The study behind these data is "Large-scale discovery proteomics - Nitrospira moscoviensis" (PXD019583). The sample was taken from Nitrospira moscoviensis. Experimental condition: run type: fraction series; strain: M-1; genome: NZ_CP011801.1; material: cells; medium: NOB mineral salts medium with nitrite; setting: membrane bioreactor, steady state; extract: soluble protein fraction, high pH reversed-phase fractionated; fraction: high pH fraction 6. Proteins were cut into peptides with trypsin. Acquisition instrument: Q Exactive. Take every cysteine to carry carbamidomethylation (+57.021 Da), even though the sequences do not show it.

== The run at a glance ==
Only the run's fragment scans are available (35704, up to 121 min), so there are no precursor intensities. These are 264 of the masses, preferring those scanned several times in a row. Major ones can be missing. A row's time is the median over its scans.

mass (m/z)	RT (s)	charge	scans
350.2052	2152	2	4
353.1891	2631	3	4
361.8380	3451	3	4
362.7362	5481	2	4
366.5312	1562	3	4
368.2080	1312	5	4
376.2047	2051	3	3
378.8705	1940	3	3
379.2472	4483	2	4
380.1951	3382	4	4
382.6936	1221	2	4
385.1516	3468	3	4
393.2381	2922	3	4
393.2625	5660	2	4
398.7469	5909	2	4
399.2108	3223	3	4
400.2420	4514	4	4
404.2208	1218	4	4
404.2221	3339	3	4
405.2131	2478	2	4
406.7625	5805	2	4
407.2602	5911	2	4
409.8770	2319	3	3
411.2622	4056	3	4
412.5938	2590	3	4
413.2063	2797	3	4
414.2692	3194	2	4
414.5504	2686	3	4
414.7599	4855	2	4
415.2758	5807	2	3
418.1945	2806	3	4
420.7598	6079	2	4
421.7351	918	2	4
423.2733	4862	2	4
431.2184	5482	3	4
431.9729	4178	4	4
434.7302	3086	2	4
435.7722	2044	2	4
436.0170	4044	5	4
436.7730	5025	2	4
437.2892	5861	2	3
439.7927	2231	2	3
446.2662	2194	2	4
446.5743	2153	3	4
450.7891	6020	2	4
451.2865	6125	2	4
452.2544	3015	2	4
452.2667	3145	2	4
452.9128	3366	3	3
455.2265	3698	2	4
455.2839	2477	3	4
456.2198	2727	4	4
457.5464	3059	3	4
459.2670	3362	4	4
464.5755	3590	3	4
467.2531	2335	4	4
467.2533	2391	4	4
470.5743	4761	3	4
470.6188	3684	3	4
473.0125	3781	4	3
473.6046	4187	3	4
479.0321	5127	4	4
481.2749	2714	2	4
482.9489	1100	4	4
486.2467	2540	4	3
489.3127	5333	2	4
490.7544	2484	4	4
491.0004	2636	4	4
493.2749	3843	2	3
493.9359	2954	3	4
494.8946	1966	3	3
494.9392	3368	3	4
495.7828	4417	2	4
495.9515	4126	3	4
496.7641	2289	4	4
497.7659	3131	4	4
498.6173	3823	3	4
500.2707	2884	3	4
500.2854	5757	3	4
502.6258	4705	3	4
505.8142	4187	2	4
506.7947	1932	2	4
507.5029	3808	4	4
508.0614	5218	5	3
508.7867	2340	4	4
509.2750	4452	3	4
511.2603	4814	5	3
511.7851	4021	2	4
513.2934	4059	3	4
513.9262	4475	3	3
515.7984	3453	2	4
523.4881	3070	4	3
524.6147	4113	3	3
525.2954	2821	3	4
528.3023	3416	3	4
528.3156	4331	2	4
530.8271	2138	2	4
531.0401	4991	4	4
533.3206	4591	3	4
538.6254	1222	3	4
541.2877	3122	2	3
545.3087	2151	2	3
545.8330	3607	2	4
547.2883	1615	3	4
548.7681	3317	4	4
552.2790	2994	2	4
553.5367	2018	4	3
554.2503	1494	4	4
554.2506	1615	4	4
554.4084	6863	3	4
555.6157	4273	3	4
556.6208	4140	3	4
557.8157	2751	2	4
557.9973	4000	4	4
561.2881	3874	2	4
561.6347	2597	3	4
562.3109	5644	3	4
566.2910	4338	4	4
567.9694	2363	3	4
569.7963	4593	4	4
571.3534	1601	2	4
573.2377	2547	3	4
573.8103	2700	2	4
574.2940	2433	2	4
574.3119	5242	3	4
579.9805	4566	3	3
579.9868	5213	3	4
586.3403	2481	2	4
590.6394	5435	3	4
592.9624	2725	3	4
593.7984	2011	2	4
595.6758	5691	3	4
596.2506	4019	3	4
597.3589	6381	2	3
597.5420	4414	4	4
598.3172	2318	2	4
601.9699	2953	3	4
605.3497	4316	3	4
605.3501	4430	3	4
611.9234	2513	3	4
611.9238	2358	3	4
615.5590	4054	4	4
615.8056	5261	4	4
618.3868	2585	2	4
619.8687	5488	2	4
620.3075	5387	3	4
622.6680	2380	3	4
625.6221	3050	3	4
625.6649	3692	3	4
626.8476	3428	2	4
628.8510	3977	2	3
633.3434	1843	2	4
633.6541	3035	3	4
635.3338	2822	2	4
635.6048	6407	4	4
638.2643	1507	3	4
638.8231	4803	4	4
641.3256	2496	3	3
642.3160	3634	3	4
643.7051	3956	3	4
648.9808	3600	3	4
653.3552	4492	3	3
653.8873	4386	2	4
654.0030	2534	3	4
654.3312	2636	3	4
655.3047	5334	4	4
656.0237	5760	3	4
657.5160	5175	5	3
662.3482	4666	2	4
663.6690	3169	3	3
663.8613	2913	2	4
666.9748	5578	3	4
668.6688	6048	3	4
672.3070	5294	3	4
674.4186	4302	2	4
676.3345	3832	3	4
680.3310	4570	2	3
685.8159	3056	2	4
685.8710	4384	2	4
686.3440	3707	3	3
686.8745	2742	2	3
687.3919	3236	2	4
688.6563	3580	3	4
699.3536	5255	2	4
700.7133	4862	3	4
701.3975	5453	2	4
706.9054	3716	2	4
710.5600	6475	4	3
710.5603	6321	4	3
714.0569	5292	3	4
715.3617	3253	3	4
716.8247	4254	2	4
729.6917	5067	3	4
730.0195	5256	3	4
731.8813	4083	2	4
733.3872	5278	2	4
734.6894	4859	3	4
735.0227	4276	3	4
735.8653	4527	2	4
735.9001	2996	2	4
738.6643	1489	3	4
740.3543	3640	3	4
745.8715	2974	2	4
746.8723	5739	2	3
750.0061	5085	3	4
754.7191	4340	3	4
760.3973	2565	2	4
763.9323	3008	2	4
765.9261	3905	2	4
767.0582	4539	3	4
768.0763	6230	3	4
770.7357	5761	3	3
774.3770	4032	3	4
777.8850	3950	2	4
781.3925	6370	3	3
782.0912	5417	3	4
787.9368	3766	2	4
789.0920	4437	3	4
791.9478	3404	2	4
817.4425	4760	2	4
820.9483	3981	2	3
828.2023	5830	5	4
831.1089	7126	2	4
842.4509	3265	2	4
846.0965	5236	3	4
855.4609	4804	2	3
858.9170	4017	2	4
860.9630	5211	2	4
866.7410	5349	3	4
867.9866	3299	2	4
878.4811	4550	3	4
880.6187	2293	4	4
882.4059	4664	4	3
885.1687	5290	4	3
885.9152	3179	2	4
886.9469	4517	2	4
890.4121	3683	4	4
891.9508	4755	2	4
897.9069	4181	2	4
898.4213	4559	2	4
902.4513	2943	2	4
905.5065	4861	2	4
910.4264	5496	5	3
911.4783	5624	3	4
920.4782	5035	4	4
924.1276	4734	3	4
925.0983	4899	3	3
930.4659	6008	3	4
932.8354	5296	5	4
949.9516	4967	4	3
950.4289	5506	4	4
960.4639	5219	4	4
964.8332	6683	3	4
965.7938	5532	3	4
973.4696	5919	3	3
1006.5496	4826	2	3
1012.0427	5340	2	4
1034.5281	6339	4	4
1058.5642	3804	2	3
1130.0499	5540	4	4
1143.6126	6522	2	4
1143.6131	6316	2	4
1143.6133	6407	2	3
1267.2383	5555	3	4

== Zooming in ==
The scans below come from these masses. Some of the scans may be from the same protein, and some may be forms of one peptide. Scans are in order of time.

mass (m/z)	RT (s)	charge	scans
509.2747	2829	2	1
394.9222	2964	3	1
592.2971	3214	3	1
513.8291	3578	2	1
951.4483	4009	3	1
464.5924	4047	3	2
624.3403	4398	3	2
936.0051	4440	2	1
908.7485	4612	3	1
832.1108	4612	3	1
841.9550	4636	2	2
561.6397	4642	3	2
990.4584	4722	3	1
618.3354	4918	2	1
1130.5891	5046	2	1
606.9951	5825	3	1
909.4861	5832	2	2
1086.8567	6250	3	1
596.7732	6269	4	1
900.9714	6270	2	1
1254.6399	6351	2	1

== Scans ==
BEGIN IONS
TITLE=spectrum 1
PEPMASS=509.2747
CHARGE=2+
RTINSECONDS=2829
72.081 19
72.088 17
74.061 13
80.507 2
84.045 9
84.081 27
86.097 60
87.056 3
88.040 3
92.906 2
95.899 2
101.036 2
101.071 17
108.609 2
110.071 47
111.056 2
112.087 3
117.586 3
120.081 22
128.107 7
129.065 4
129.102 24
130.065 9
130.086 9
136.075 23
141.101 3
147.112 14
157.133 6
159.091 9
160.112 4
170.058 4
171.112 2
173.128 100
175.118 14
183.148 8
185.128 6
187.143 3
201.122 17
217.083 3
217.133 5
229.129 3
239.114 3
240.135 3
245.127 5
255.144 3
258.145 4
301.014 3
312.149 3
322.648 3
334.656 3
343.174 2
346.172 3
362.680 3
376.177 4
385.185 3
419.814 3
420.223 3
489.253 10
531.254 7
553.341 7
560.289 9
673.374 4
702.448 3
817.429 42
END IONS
Suggested sequence: TVGSLAGWAR, firm
Labelled peaks: imm(V) at 72.081 | a1 at 74.061 | imm(L/I) at 86.097 | AG-CO internal at 101.071 | imm(R-NH3) at 112.087 | AG internal at 129.065 | LA-CO internal at 157.133 | imm(W) at 159.091 | a2 at 173.128 | y1 at 175.118 | LA internal at 185.128 | b2 at 201.122 | y2-NH3 at 229.129 | b3-H2O at 240.135 | b3 at 258.145 | y4 at 489.253 | y5 at 560.289 | y6 at 673.374 | y8 at 817.429

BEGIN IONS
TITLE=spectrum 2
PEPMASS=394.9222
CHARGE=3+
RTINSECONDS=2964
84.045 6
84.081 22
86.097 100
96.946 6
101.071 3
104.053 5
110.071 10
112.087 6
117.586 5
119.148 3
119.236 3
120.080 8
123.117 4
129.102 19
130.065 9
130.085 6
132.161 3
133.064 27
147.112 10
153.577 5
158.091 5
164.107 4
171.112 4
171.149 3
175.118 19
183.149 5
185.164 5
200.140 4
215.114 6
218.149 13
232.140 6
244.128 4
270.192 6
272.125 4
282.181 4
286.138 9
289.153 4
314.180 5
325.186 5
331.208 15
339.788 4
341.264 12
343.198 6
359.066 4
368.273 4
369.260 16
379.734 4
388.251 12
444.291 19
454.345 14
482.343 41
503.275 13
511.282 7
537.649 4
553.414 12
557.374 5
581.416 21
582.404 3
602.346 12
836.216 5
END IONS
Suggested sequence: RLVLVVDGLAK, firm
Labelled peaks: imm(K-NH3) at 84.081 | imm(L/I) at 86.097 | imm(R-NH3) at 112.087 | y1-H2O at 129.102 | y1-NH3 at 130.085 | y1 at 147.112 | GL internal at 171.112 | y2-H2O at 200.140 | y2 at 218.149 | b2 at 270.192 | VDG internal at 272.125 | DGL internal at 286.138 | a3 at 341.264 | b3 at 369.260 | y4 at 388.251 | a4 at 454.345 | b4 at 482.343 | y5 at 503.275 | a5 at 553.414 | b5 at 581.416 | y6 at 602.346

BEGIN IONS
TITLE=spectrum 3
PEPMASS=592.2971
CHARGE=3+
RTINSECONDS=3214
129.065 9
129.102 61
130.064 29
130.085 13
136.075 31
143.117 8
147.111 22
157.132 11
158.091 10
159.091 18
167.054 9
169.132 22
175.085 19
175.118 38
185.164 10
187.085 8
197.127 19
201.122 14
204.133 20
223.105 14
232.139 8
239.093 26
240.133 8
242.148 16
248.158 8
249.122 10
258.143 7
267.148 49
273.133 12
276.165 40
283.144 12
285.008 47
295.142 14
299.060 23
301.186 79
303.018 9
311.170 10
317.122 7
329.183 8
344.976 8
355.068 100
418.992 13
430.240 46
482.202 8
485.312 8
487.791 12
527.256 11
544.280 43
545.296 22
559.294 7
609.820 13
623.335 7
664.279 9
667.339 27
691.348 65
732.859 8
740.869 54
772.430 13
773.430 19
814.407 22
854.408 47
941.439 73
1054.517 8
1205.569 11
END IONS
Suggested sequence: FFFDEDRKTALETR, good
Labelled peaks: y1-NH3 at 158.091 | y1 at 175.118 | a2 at 267.148 | y2 at 276.165 | b2 at 295.142 | KTA internal at 301.186 | y8²⁺ at 487.791 | y9²⁺ at 545.296 | y10²⁺ at 609.820 | y11²⁺ at 667.339 | y12²⁺ at 740.869 | y13²⁺ at 814.407

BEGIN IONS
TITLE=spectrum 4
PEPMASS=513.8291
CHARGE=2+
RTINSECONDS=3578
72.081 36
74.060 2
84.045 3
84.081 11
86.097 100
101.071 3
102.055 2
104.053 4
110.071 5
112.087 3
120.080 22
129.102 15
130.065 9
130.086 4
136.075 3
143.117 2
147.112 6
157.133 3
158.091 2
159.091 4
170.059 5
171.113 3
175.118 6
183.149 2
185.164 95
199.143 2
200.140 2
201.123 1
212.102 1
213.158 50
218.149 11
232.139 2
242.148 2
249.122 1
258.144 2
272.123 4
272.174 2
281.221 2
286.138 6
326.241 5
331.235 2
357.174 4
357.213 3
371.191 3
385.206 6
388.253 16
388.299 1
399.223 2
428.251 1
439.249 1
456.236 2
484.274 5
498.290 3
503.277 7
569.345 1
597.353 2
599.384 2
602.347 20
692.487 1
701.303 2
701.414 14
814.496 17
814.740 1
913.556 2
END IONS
Against scan 2, the neutral mass is about 156.10 Da lighter. The peaks in common include that scan's y1, y2, y4, y5 and y6. Shifted by that mass: scan 2's b3 to 213.158 (b2 here), b4 to 326.241 (b3 here).
Suggested sequence: LVLVVDGLAK, firm
Labelled peaks: imm(V) at 72.081 | imm(K-NH3) at 84.081 | imm(L/I) at 86.097 | y1-H2O at 129.102 | y1-NH3 at 130.086 | GL-CO internal at 143.117 | y1 at 147.112 | GL internal at 171.113 | a2 at 185.164 | VV internal at 199.143 | y2-H2O at 200.140 | y2-NH3 at 201.123 | b2 at 213.158 | y2 at 218.149 | GLA internal at 242.148 | VDG internal at 272.123 | DGL internal at 286.138 | b3 at 326.241 | y3 at 331.235 | DGLA internal at 357.174 | VVDG internal at 371.191 | VDGL internal at 385.206 | y4 at 388.253 | y5 at 503.277 | y6 at 602.347 | y7 at 701.414 | y8 at 814.496

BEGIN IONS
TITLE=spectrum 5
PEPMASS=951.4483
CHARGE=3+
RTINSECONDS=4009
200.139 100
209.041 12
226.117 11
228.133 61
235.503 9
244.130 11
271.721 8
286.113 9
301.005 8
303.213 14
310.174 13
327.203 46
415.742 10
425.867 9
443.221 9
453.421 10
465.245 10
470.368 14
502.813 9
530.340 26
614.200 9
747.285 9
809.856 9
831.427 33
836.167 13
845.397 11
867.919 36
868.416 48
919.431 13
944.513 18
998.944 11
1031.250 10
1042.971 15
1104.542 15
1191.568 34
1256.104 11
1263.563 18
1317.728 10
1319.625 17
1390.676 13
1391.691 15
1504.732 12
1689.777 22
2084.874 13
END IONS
Suggested sequence: NLVSGIGQSCFGGANAQSCLGEDNLRK, firm
Labelled peaks: a2 at 200.139 | VSG-H2O internal at 226.117 | b2 at 228.133 | VSG internal at 244.130 | y2 at 303.213 | b3-NH3 at 310.174 | b3 at 327.203 | y4 at 530.340 | y7 at 831.427 | y16²⁺ at 845.397 | y8 at 944.513 | y18²⁺ at 998.944 | y9 at 1104.542 | y10 at 1191.568 | y24²⁺ at 1263.563 | y11 at 1319.625 | y12 at 1390.676 | y12 13C at 1391.691 | y13 at 1504.732 | y16 at 1689.777

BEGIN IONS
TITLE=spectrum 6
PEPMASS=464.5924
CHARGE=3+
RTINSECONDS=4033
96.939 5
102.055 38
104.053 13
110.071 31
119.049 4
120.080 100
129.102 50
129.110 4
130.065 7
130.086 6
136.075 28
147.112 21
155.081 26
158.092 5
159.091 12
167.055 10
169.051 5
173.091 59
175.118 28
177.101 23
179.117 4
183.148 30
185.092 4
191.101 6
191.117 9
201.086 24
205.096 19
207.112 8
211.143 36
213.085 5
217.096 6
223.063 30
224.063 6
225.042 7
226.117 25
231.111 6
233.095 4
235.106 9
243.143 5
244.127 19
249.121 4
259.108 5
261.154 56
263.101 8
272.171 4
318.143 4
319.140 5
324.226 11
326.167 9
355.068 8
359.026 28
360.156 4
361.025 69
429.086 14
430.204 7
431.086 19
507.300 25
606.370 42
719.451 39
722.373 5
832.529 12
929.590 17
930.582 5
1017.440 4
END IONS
Suggested sequence: AEFDPLIVGFKR, firm
Labelled peaks: imm(E) at 102.055 | imm(F) at 120.080 | y1-NH3 at 158.092 | a2 at 173.091 | y1 at 175.118 | b2 at 201.086 | PLI internal at 324.226 | DPL internal at 326.167 | FDP internal at 360.156 | y4 at 507.300 | y5 at 606.370 | y6 at 719.451 | y7 at 832.529 | y8 at 929.590

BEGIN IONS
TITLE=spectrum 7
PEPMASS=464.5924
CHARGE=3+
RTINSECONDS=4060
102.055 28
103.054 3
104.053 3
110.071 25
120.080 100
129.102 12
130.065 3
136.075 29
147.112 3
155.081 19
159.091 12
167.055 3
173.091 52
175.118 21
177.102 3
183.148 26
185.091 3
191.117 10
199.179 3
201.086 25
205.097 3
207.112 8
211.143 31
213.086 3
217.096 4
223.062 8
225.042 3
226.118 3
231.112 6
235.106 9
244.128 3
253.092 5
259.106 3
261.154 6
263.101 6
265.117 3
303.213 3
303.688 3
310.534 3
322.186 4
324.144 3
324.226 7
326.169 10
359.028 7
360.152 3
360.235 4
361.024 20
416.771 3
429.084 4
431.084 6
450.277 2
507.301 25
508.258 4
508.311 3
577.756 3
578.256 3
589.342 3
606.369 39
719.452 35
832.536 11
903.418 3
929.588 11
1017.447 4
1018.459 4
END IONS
Same precursor as scan 6 and at about the same time. Recurring here: scan 6's b2, y1, y4, y5, y6, y7 and y8.
Suggested sequence: AEFDPLIVGFKR, firm
Labelled peaks: imm(E) at 102.055 | imm(F) at 120.080 | a2 at 173.091 | y1 at 175.118 | GF-CO internal at 177.102 | PL-CO internal at 183.148 | DP-CO internal at 185.091 | b2 at 201.086 | GF internal at 205.097 | PL internal at 211.143 | DP internal at 213.086 | FD-CO internal at 235.106 | FD internal at 263.101 | y2 at 303.213 | y5²⁺ at 303.688 | PLI internal at 324.226 | DPL internal at 326.169 | FDP internal at 360.152 | y7²⁺ at 416.771 | y3 at 450.277 | y4 at 507.301 | y5-NH3 at 589.342 | y5 at 606.369 | y6 at 719.452 | y7 at 832.536 | y8 at 929.588

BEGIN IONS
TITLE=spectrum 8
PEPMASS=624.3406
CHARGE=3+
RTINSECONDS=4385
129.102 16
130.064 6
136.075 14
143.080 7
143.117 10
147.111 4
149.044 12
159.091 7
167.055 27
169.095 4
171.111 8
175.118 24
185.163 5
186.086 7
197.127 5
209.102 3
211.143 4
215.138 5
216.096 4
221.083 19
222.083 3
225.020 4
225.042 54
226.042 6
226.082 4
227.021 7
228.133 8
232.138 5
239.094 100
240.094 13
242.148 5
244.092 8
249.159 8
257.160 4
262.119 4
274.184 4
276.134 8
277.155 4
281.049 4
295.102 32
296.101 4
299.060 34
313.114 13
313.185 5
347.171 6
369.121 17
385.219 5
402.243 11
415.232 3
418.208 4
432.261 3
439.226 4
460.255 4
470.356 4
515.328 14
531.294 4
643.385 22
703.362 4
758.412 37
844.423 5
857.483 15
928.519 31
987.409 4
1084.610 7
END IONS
Suggested sequence: AAIGFAAGQGVAVDQLQVR, firm
Labelled peaks: b2 at 143.080 | y1 at 175.118 | GVA internal at 228.133 | AIG internal at 242.148 | y2-NH3 at 257.160 | y2 at 274.184 | GFA internal at 276.134 | b4 at 313.185 | GFAA internal at 347.171 | y3-NH3 at 385.219 | y3 at 402.243 | a5 at 432.261 | b5 at 460.255 | y4 at 515.328 | b6 at 531.294 | y5 at 643.385 | y6 at 758.412 | b10 at 844.423 | y7 at 857.483 | y8 at 928.519 | y10 at 1084.610

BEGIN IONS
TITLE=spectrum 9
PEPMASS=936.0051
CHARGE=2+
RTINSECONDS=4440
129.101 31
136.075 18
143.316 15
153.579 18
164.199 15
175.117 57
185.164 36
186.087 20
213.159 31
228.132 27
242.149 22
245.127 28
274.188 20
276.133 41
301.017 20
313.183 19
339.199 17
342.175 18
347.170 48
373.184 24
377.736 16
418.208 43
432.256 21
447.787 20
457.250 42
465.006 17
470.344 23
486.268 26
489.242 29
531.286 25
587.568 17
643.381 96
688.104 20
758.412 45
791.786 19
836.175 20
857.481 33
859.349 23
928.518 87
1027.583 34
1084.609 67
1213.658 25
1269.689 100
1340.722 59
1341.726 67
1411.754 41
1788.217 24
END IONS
Same neutral mass as scan 8, at another charge. Shared peaks include scan 8's b6, y1, y2, y5, y6, y7, y8 and y10.
Suggested sequence: AAIGFAAGQGVAVDQLQVR, firm
Labelled peaks: y1 at 175.117 | GQ internal at 186.087 | QV internal at 228.132 | QL internal at 242.149 | y2 at 274.188 | GFA internal at 276.133 | b4 at 313.183 | GQGV internal at 342.175 | GFAA internal at 347.170 | b6 at 531.286 | y5 at 643.381 | y6 at 758.412 | y7 at 857.481 | y8 at 928.518 | y9 at 1027.583 | y10 at 1084.609 | y12 at 1269.689 | y13 at 1340.722 | y13 13C at 1341.726 | y14 at 1411.754

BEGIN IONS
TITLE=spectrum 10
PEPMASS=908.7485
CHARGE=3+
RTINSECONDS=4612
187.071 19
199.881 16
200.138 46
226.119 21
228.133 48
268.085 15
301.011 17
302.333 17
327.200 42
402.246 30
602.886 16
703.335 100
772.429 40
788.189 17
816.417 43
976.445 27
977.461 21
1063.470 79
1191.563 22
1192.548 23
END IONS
Against scan 5, the neutral mass is about 128.10 Da lighter. Recurring here: that scan's b2 and b3. Moved by the same mass: that scan's y4 to 402.246 (y3 here), y7 to 703.335 (y6 here), y8 to 816.417 (y7 here), y9 to 976.445 (y8 here), y10 to 1063.470 (y9 here).
Suggested sequence: NLVSGIGQSCFGGANAQSCLGEDNLR, good
Labelled peaks: GE internal at 187.071 | a2 at 200.138 | b2 at 228.133 | b3 at 327.200 | y3 at 402.246 | y6 at 703.335 | y7 at 816.417 | y8 at 976.445 | y9 at 1063.470

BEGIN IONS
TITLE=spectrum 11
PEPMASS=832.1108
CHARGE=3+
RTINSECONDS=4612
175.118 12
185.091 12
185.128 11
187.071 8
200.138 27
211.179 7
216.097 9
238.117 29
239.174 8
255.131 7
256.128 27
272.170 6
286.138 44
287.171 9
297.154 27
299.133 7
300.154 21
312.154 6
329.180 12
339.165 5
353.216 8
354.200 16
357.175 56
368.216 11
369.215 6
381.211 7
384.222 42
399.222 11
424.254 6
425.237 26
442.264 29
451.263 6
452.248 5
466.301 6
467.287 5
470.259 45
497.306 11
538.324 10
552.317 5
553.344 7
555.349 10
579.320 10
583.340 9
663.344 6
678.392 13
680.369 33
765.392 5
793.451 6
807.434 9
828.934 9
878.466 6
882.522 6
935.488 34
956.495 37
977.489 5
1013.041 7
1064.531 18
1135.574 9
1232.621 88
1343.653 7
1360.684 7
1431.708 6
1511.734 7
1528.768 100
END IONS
Suggested sequence: GLDALLPSAKPAQPAEGAEVQYLR, firm
Labelled peaks: y1 at 175.118 | PS internal at 185.091 | AL internal at 185.128 | DA internal at 187.071 | AK internal at 200.138 | PSA-H2O internal at 238.117 | PSA internal at 256.128 | b3 at 286.138 | SAK internal at 287.171 | PAQ internal at 297.154 | LDA internal at 300.154 | a4 at 329.180 | b4-H2O at 339.165 | b4 at 357.175 | PSAK internal at 384.222 | a5 at 442.264 | y3 at 451.263 | b5-H2O at 452.248 | b5 at 470.259 | a6 at 555.349 | y4 at 579.320 | b6 at 583.340 | y5 at 678.392 | y6 at 807.434 | y15²⁺ at 828.934 | y7 at 878.466 | y8 at 935.488 | y18²⁺ at 956.495 | y19²⁺ at 1013.041 | y9 at 1064.531 | y10 at 1135.574 | y11 at 1232.621 | y12-NH3 at 1343.653 | y12 at 1360.684 | y13 at 1431.708 | y14-NH3 at 1511.734 | y14 at 1528.768

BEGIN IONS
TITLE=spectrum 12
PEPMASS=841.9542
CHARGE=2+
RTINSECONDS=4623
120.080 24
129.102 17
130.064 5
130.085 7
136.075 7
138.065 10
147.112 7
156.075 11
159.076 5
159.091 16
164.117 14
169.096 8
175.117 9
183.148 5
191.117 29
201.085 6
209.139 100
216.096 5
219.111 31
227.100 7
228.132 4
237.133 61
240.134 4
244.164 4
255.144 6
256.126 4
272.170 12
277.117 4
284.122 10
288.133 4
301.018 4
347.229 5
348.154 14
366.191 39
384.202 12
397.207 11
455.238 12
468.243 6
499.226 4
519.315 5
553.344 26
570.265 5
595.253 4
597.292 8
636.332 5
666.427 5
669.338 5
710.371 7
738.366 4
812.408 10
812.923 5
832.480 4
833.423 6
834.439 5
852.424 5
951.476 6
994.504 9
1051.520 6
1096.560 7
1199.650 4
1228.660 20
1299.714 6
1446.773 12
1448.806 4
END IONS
Suggested sequence: HVFAPGELAELTASIK, firm
Labelled peaks: imm(F) at 120.080 | y1-H2O at 129.102 | y1-NH3 at 130.085 | y1 at 147.112 | AS internal at 159.076 | AP internal at 169.096 | FA-CO internal at 191.117 | AE internal at 201.085 | a2 at 209.139 | FA internal at 219.111 | b2 at 237.133 | PGE internal at 284.122 | y3 at 347.229 | b3-H2O at 366.191 | b3 at 384.202 | PGEL internal at 397.207 | b4 at 455.238 | PGELA internal at 468.243 | y5 at 519.315 | b7 at 738.366 | y8 at 832.480 | b8-H2O at 833.423 | b10 at 1051.520 | y12 at 1228.660 | y13 at 1299.714 | y14 at 1446.773

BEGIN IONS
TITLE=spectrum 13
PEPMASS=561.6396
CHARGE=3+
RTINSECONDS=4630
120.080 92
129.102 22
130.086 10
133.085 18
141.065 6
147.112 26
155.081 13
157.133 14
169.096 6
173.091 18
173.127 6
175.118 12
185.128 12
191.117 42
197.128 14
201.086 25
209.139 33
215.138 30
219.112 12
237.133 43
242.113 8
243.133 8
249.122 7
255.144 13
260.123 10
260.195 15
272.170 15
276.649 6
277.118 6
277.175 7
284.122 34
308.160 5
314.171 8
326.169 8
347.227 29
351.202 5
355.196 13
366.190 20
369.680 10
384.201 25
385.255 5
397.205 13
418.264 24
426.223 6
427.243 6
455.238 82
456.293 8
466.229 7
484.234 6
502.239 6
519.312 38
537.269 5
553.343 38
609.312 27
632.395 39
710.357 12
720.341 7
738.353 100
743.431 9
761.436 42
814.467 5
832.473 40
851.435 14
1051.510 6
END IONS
The same neutral mass as scan 12, in a different charge state and at about the same time. Shared peaks include that scan's b3, b4, b7, b10, y1, y3, y5 and y8.
Suggested sequence: HVFAPGELAELTASIK, firm
Labelled peaks: imm(F) at 120.080 | y1-H2O at 129.102 | y1-NH3 at 130.086 | y1 at 147.112 | PG internal at 155.081 | LA-CO internal at 157.133 | AP internal at 169.096 | TA internal at 173.091 | LA internal at 185.128 | FA-CO internal at 191.117 | LT-H2O internal at 197.128 | AE internal at 201.086 | a2 at 209.139 | LT internal at 215.138 | FA internal at 219.112 | b2 at 237.133 | TAS-H2O internal at 242.113 | EL internal at 243.133 | TAS internal at 260.123 | y2 at 260.195 | b5²⁺ at 276.649 | PGE internal at 284.122 | ELA internal at 314.171 | y3 at 347.227 | b3-H2O at 366.190 | b7²⁺ at 369.680 | b3 at 384.201 | PGEL internal at 397.205 | y4 at 418.264 | b8²⁺ at 426.223 | a4 at 427.243 | b4 at 455.238 | y5 at 519.312 | b6 at 609.312 | y6 at 632.395 | a7 at 710.357 | b7-H2O at 720.341 | b7 at 738.353 | y7-H2O at 743.431 | y7 at 761.436 | y8-H2O at 814.467 | y8 at 832.473 | b8 at 851.435 | b10 at 1051.510

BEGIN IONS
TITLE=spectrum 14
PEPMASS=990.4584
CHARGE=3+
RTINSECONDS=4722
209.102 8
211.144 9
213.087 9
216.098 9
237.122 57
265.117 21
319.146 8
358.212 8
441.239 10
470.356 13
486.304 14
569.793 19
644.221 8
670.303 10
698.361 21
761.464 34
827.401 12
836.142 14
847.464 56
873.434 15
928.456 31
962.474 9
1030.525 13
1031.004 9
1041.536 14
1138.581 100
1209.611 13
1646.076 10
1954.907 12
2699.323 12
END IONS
Suggested sequence: TYAGGWENHPVSGSSETAPLTEFQTFR, good
Labelled peaks: PL internal at 211.144 | a2 at 237.122 | b2 at 265.117 | y9²⁺ at 569.793 | y5 at 698.361 | y6 at 827.401 | y7 at 928.456 | y8 at 1041.536 | y9 at 1138.581 | y10 at 1209.611

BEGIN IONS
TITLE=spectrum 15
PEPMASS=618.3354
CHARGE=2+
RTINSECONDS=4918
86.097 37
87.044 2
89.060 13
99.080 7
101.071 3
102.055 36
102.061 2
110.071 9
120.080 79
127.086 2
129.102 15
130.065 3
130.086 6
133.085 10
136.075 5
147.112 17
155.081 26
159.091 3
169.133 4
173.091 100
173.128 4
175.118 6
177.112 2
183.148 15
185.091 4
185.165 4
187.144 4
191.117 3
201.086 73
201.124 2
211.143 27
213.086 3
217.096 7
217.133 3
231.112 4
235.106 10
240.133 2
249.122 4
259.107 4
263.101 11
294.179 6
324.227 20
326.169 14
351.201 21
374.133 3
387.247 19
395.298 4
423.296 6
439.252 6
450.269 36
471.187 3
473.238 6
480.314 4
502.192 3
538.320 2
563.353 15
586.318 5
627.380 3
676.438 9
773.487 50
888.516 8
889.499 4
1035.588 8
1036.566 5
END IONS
Relative to scan 6, the neutral mass is about 156.10 Da lighter. The peaks in common include that scan's b2. Moved by the same mass: that scan's y4 to 351.201 (y3 here), y5 to 450.269 (y4 here), y6 to 563.353 (y5 here), y7 to 676.438 (y6 here), y8 to 773.487 (y7 here).
Suggested sequence: AEFDPLIVGFK, firm
Labelled peaks: imm(L/I) at 86.097 | imm(E) at 102.055 | imm(F) at 120.080 | y1-H2O at 129.102 | y1-NH3 at 130.086 | y1 at 147.112 | a2 at 173.091 | PL-CO internal at 183.148 | DP-CO internal at 185.091 | b2 at 201.086 | PL internal at 211.143 | DP internal at 213.086 | FD-CO internal at 235.106 | FD internal at 263.101 | y2 at 294.179 | PLI internal at 324.227 | DPL internal at 326.169 | y3 at 351.201 | y7²⁺ at 387.247 | PLIV internal at 423.296 | DPLI internal at 439.252 | y4 at 450.269 | FDPL internal at 473.238 | PLIVG internal at 480.314 | y5 at 563.353 | PLIVGF internal at 627.380 | y6 at 676.438 | y7 at 773.487 | y8 at 888.516 | y9 at 1035.588

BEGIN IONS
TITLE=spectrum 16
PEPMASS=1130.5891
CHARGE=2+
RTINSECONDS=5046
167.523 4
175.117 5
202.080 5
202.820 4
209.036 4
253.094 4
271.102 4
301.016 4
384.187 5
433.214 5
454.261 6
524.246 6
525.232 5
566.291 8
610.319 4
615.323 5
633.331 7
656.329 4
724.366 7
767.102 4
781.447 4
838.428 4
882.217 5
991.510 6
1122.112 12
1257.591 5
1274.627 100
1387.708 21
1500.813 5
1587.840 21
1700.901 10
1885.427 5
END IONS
Suggested sequence: NSSLSAISLLPGEASTVSISGNR, good
Labelled peaks: y1 at 175.117 | b2 at 202.080 | b3-H2O at 271.102 | b4-H2O at 384.187 | y4 at 433.214 | y6-H2O at 615.323 | y6 at 633.331 | b7-NH3 at 656.329 | y10 at 991.510 | y13-NH3 at 1257.591 | y13 at 1274.627 | y14 at 1387.708 | y15 at 1500.813 | y16 at 1587.840 | y17 at 1700.901

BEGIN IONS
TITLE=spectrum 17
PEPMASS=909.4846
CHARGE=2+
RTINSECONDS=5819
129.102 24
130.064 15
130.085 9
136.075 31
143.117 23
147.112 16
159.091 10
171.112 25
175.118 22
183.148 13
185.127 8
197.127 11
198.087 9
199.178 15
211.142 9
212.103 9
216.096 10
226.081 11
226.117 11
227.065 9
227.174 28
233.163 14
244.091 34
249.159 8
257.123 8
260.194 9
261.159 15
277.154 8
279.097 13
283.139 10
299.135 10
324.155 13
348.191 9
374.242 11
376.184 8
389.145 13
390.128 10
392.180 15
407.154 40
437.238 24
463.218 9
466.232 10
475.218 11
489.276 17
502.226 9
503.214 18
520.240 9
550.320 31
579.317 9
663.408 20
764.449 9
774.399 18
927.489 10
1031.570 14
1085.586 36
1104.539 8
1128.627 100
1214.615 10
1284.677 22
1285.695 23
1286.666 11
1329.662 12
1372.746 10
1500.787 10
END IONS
Suggested sequence: QDYLAVPPEILITSMK, firm
Labelled peaks: y1-H2O at 129.102 | y1-NH3 at 130.085 | imm(Y) at 136.075 | y1 at 147.112 | a2 at 216.096 | b2-H2O at 226.081 | b2-NH3 at 227.065 | b2 at 244.091 | PPE internal at 324.155 | YLA internal at 348.191 | b3-H2O at 389.145 | b3-NH3 at 390.128 | DYL internal at 392.180 | b3 at 407.154 | PPEI internal at 437.238 | DYLA internal at 463.218 | y4 at 466.232 | b4-H2O at 502.226 | b4-NH3 at 503.214 | b4 at 520.240 | PPEIL internal at 550.320 | y5 at 579.317 | PPEILI internal at 663.408 | y9 at 1031.570 | y10 at 1128.627
Probably co-isolated: ILFLDEPTLGLDVQSR, 2+, precursor 908.49. Ions: y1 at 175.118 | b2 at 227.174 | b3 at 374.242 | y4 at 489.276 | y10 at 1085.586 | y12 at 1329.662

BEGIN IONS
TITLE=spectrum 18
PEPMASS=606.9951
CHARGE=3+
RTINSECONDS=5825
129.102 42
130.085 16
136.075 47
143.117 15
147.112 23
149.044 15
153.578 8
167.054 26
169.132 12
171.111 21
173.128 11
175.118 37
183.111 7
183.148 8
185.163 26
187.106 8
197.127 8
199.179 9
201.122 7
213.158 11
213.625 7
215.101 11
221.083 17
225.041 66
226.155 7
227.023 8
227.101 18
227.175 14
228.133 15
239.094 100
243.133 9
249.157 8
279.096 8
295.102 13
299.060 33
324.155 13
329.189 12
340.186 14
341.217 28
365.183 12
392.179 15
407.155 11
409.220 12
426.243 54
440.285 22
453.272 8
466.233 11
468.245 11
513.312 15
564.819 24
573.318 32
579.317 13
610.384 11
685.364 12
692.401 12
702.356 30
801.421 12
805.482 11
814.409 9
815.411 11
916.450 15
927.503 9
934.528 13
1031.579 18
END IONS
Suggested sequence: QDYLAVPPEILITSMK picked at isotope +1, firm
Labelled peaks: y1-H2O at 129.102 | y1-NH3 at 130.085 | imm(Y) at 136.075 | y1 at 147.112 | y3 at 365.183 | b3 at 407.155 | y4 at 466.233 | y10²⁺ at 564.819 | y5 at 579.317 | y6 at 692.401 | y7 at 805.482 | y8 at 934.528 | y9 at 1031.579

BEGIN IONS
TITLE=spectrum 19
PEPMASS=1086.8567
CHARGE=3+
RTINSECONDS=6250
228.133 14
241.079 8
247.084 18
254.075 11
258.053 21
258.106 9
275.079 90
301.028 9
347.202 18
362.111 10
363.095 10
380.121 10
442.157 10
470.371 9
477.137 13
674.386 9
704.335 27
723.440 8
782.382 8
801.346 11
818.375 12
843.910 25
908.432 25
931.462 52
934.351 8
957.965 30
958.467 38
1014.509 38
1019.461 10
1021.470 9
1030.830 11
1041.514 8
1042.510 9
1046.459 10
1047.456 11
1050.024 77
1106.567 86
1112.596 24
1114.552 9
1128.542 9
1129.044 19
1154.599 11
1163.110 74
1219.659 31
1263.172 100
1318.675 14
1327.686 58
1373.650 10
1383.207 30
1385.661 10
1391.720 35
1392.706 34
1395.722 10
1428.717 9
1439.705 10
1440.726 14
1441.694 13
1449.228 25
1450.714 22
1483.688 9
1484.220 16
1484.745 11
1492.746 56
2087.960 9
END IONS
Suggested sequence: NCSDQESLLLALVENLQREDLNPMETAR, firm
Labelled peaks: NL internal at 228.133 | a2 at 247.084 | b2-NH3 at 258.053 | QE internal at 258.106 | b2 at 275.079 | y3 at 347.202 | b3 at 362.111 | CSD internal at 363.095 | b4 at 477.137 | y6 at 704.335 | y7-NH3 at 801.346 | y7 at 818.375 | y14²⁺ at 843.910 | y15²⁺ at 908.432 | y8 at 931.462 | b8 at 934.351 | y16²⁺ at 957.965 | y16²⁺ 13C at 958.467 | y17²⁺ at 1014.509 | y18-NH3²⁺ at 1041.514 | b18²⁺ at 1042.510 | y18²⁺ at 1050.024 | y19²⁺ at 1106.567 | y20-NH3²⁺ at 1154.599 | y20²⁺ at 1163.110 | y21²⁺ at 1219.659 | y22²⁺ at 1263.172 | y23-H2O²⁺ at 1318.675 | y23²⁺ at 1327.686 | y24-NH3²⁺ at 1383.207 | y24²⁺ at 1391.720 | y25-NH3²⁺ at 1440.726 | y25²⁺ at 1449.228 | y26-NH3²⁺ at 1484.220 | y26²⁺ at 1492.746

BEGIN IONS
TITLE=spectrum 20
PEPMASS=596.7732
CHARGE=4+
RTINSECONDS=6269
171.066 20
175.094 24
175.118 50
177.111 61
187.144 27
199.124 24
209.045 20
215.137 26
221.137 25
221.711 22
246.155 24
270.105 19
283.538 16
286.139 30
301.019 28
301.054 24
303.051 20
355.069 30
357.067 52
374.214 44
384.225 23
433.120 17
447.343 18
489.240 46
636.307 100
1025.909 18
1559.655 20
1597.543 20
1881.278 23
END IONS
Suggested sequence: unidentified

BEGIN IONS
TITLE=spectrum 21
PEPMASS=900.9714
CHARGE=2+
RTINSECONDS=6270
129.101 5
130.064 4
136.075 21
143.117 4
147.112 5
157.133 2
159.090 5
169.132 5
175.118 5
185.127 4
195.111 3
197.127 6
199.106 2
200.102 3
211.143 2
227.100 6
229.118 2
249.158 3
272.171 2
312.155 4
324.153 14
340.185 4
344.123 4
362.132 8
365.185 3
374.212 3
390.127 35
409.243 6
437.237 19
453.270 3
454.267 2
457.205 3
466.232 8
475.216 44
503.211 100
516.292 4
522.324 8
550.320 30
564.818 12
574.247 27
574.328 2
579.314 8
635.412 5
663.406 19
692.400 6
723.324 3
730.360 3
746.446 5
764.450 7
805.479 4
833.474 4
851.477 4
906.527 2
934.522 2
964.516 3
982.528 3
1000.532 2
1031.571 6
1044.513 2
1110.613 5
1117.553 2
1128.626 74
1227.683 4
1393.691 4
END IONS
Against scan 17, this peptide measures about 17.03 Da lighter. Shared peaks include scan 17's y1, y4, y5, y9 and y10. Shifted by that mass: scan 17's b3 to 390.127, b4 to 503.211.
Suggested sequence: [Gln->pyro-Glu]-QDYLAVPPEILITSMK, firm
Labelled peaks: y1-H2O at 129.101 | imm(Y) at 136.075 | y1 at 147.112 | LA-CO internal at 157.133 | VP-CO internal at 169.132 | LA internal at 185.127 | PP internal at 195.111 | VP internal at 197.127 | PE-CO internal at 199.106 | PE internal at 227.100 | PPE internal at 324.153 | PEI internal at 340.185 | a3 at 362.132 | y3 at 365.185 | b3 at 390.127 | PPEI internal at 437.237 | PEIL internal at 453.270 | y4 at 466.232 | a4 at 475.216 | b4 at 503.211 | y9²⁺ at 516.292 | PPEIL internal at 550.320 | y10²⁺ at 564.818 | b5 at 574.247 | y5 at 579.314 | PPEILI internal at 663.406 | y6 at 692.400 | y7 at 805.479 | y8 at 934.522 | y9 at 1031.571 | y10-H2O at 1110.613 | y10 at 1128.626 | y11 at 1227.683

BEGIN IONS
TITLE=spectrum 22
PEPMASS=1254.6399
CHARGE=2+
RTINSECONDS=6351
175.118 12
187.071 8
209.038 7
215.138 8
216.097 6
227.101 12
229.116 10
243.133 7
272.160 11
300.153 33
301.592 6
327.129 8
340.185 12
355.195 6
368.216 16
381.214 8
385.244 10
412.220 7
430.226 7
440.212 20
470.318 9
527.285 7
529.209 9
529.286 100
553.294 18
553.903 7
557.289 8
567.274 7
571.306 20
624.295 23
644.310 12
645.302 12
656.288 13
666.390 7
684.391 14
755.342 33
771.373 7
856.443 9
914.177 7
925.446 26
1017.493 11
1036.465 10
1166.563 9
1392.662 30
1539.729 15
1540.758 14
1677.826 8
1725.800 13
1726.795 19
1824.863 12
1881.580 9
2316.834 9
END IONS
Suggested sequence: ADLLTGIVGEFPELQGIMGGEYAK, good
Labelled peaks: b2 at 187.071 | LT internal at 215.138 | PE internal at 227.101 | DL internal at 229.116 | EL internal at 243.133 | a3 at 272.160 | b3 at 300.153 | PEL internal at 340.185 | y3 at 381.214 | LLTG internal at 385.244 | b6-H2O at 553.294 | y5 at 567.274 | b6 at 571.306 | y6 at 624.295 | b7-H2O at 666.390 | b7 at 684.391 | y7 at 755.342 | y9 at 925.446 | y10-NH3 at 1036.465 | y11 at 1166.563 | y13 at 1392.662 | y14 at 1539.729 | y16 at 1725.800 | y16 13C at 1726.795 | y17 at 1824.863

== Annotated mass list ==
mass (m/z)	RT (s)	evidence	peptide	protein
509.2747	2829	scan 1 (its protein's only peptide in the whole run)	TVGSLAGWAR	prmC (rests on one peptide)
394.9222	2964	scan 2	RLVLVVDGLAK	glyS
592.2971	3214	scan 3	FFFDEDRKTALETR	glyS
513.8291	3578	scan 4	LVLVVDGLAK	glyS
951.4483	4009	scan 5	NLVSGIGQSCFGGANAQSCLGEDNLRK	fecA
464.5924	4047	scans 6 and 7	AEFDPLIVGFKR	glyS
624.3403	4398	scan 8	AAIGFAAGQGVAVDQLQVR	glyS
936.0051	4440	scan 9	AAIGFAAGQGVAVDQLQVR	glyS
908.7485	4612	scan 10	NLVSGIGQSCFGGANAQSCLGEDNLR	fecA
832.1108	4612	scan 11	GLDALLPSAKPAQPAEGAEVQYLR	parB
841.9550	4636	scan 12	HVFAPGELAELTASIK	parB
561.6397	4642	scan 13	HVFAPGELAELTASIK	parB
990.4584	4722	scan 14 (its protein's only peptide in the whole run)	TYAGGWENHPVSGSSETAPLTEFQTFR	Protochlamydia outer membrane protein domain-containing protein (A0A0K2GE02) (rests on one peptide)
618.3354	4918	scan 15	AEFDPLIVGFK	glyS
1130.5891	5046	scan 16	NSSLSAISLLPGEASTVSISGNR	fecA
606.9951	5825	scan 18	QDYLAVPPEILITSMK picked at isotope +1	glyS
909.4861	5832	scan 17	QDYLAVPPEILITSMK	glyS
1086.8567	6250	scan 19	NCSDQESLLLALVENLQREDLNPMETAR	parB
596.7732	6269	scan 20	unlabelled	-
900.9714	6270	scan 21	[Gln->pyro-Glu]-QDYLAVPPEILITSMK	glyS
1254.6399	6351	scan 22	ADLLTGIVGEFPELQGIMGGEYAK	glyS

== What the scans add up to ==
- Scans 2, 3, 4, 6, 7, 8, 9, 15, 17, 18, 21 and 22: 8 peptides of Glycine--tRNA ligase beta subunit (glyS, A0A0K2GG37). These scans cover residues 83-93, 120-138, 297-312, 363-376, 430-453 and 619-630 of its 736 residues.
- Scans 5, 10 and 16: 3 peptides of Iron(III) dicitrate transport protein FecA (fecA, A0A0K2G9R9). These scans cover residues 456-482 and 678-700 of its 810 residues.
- Scans 11, 12, 13 and 19: 3 peptides of Chromosomal partitioning protein ParB (parB, A0A0K2G720). These scans cover residues 9-32, 45-60 and 104-131 of its 282 residues.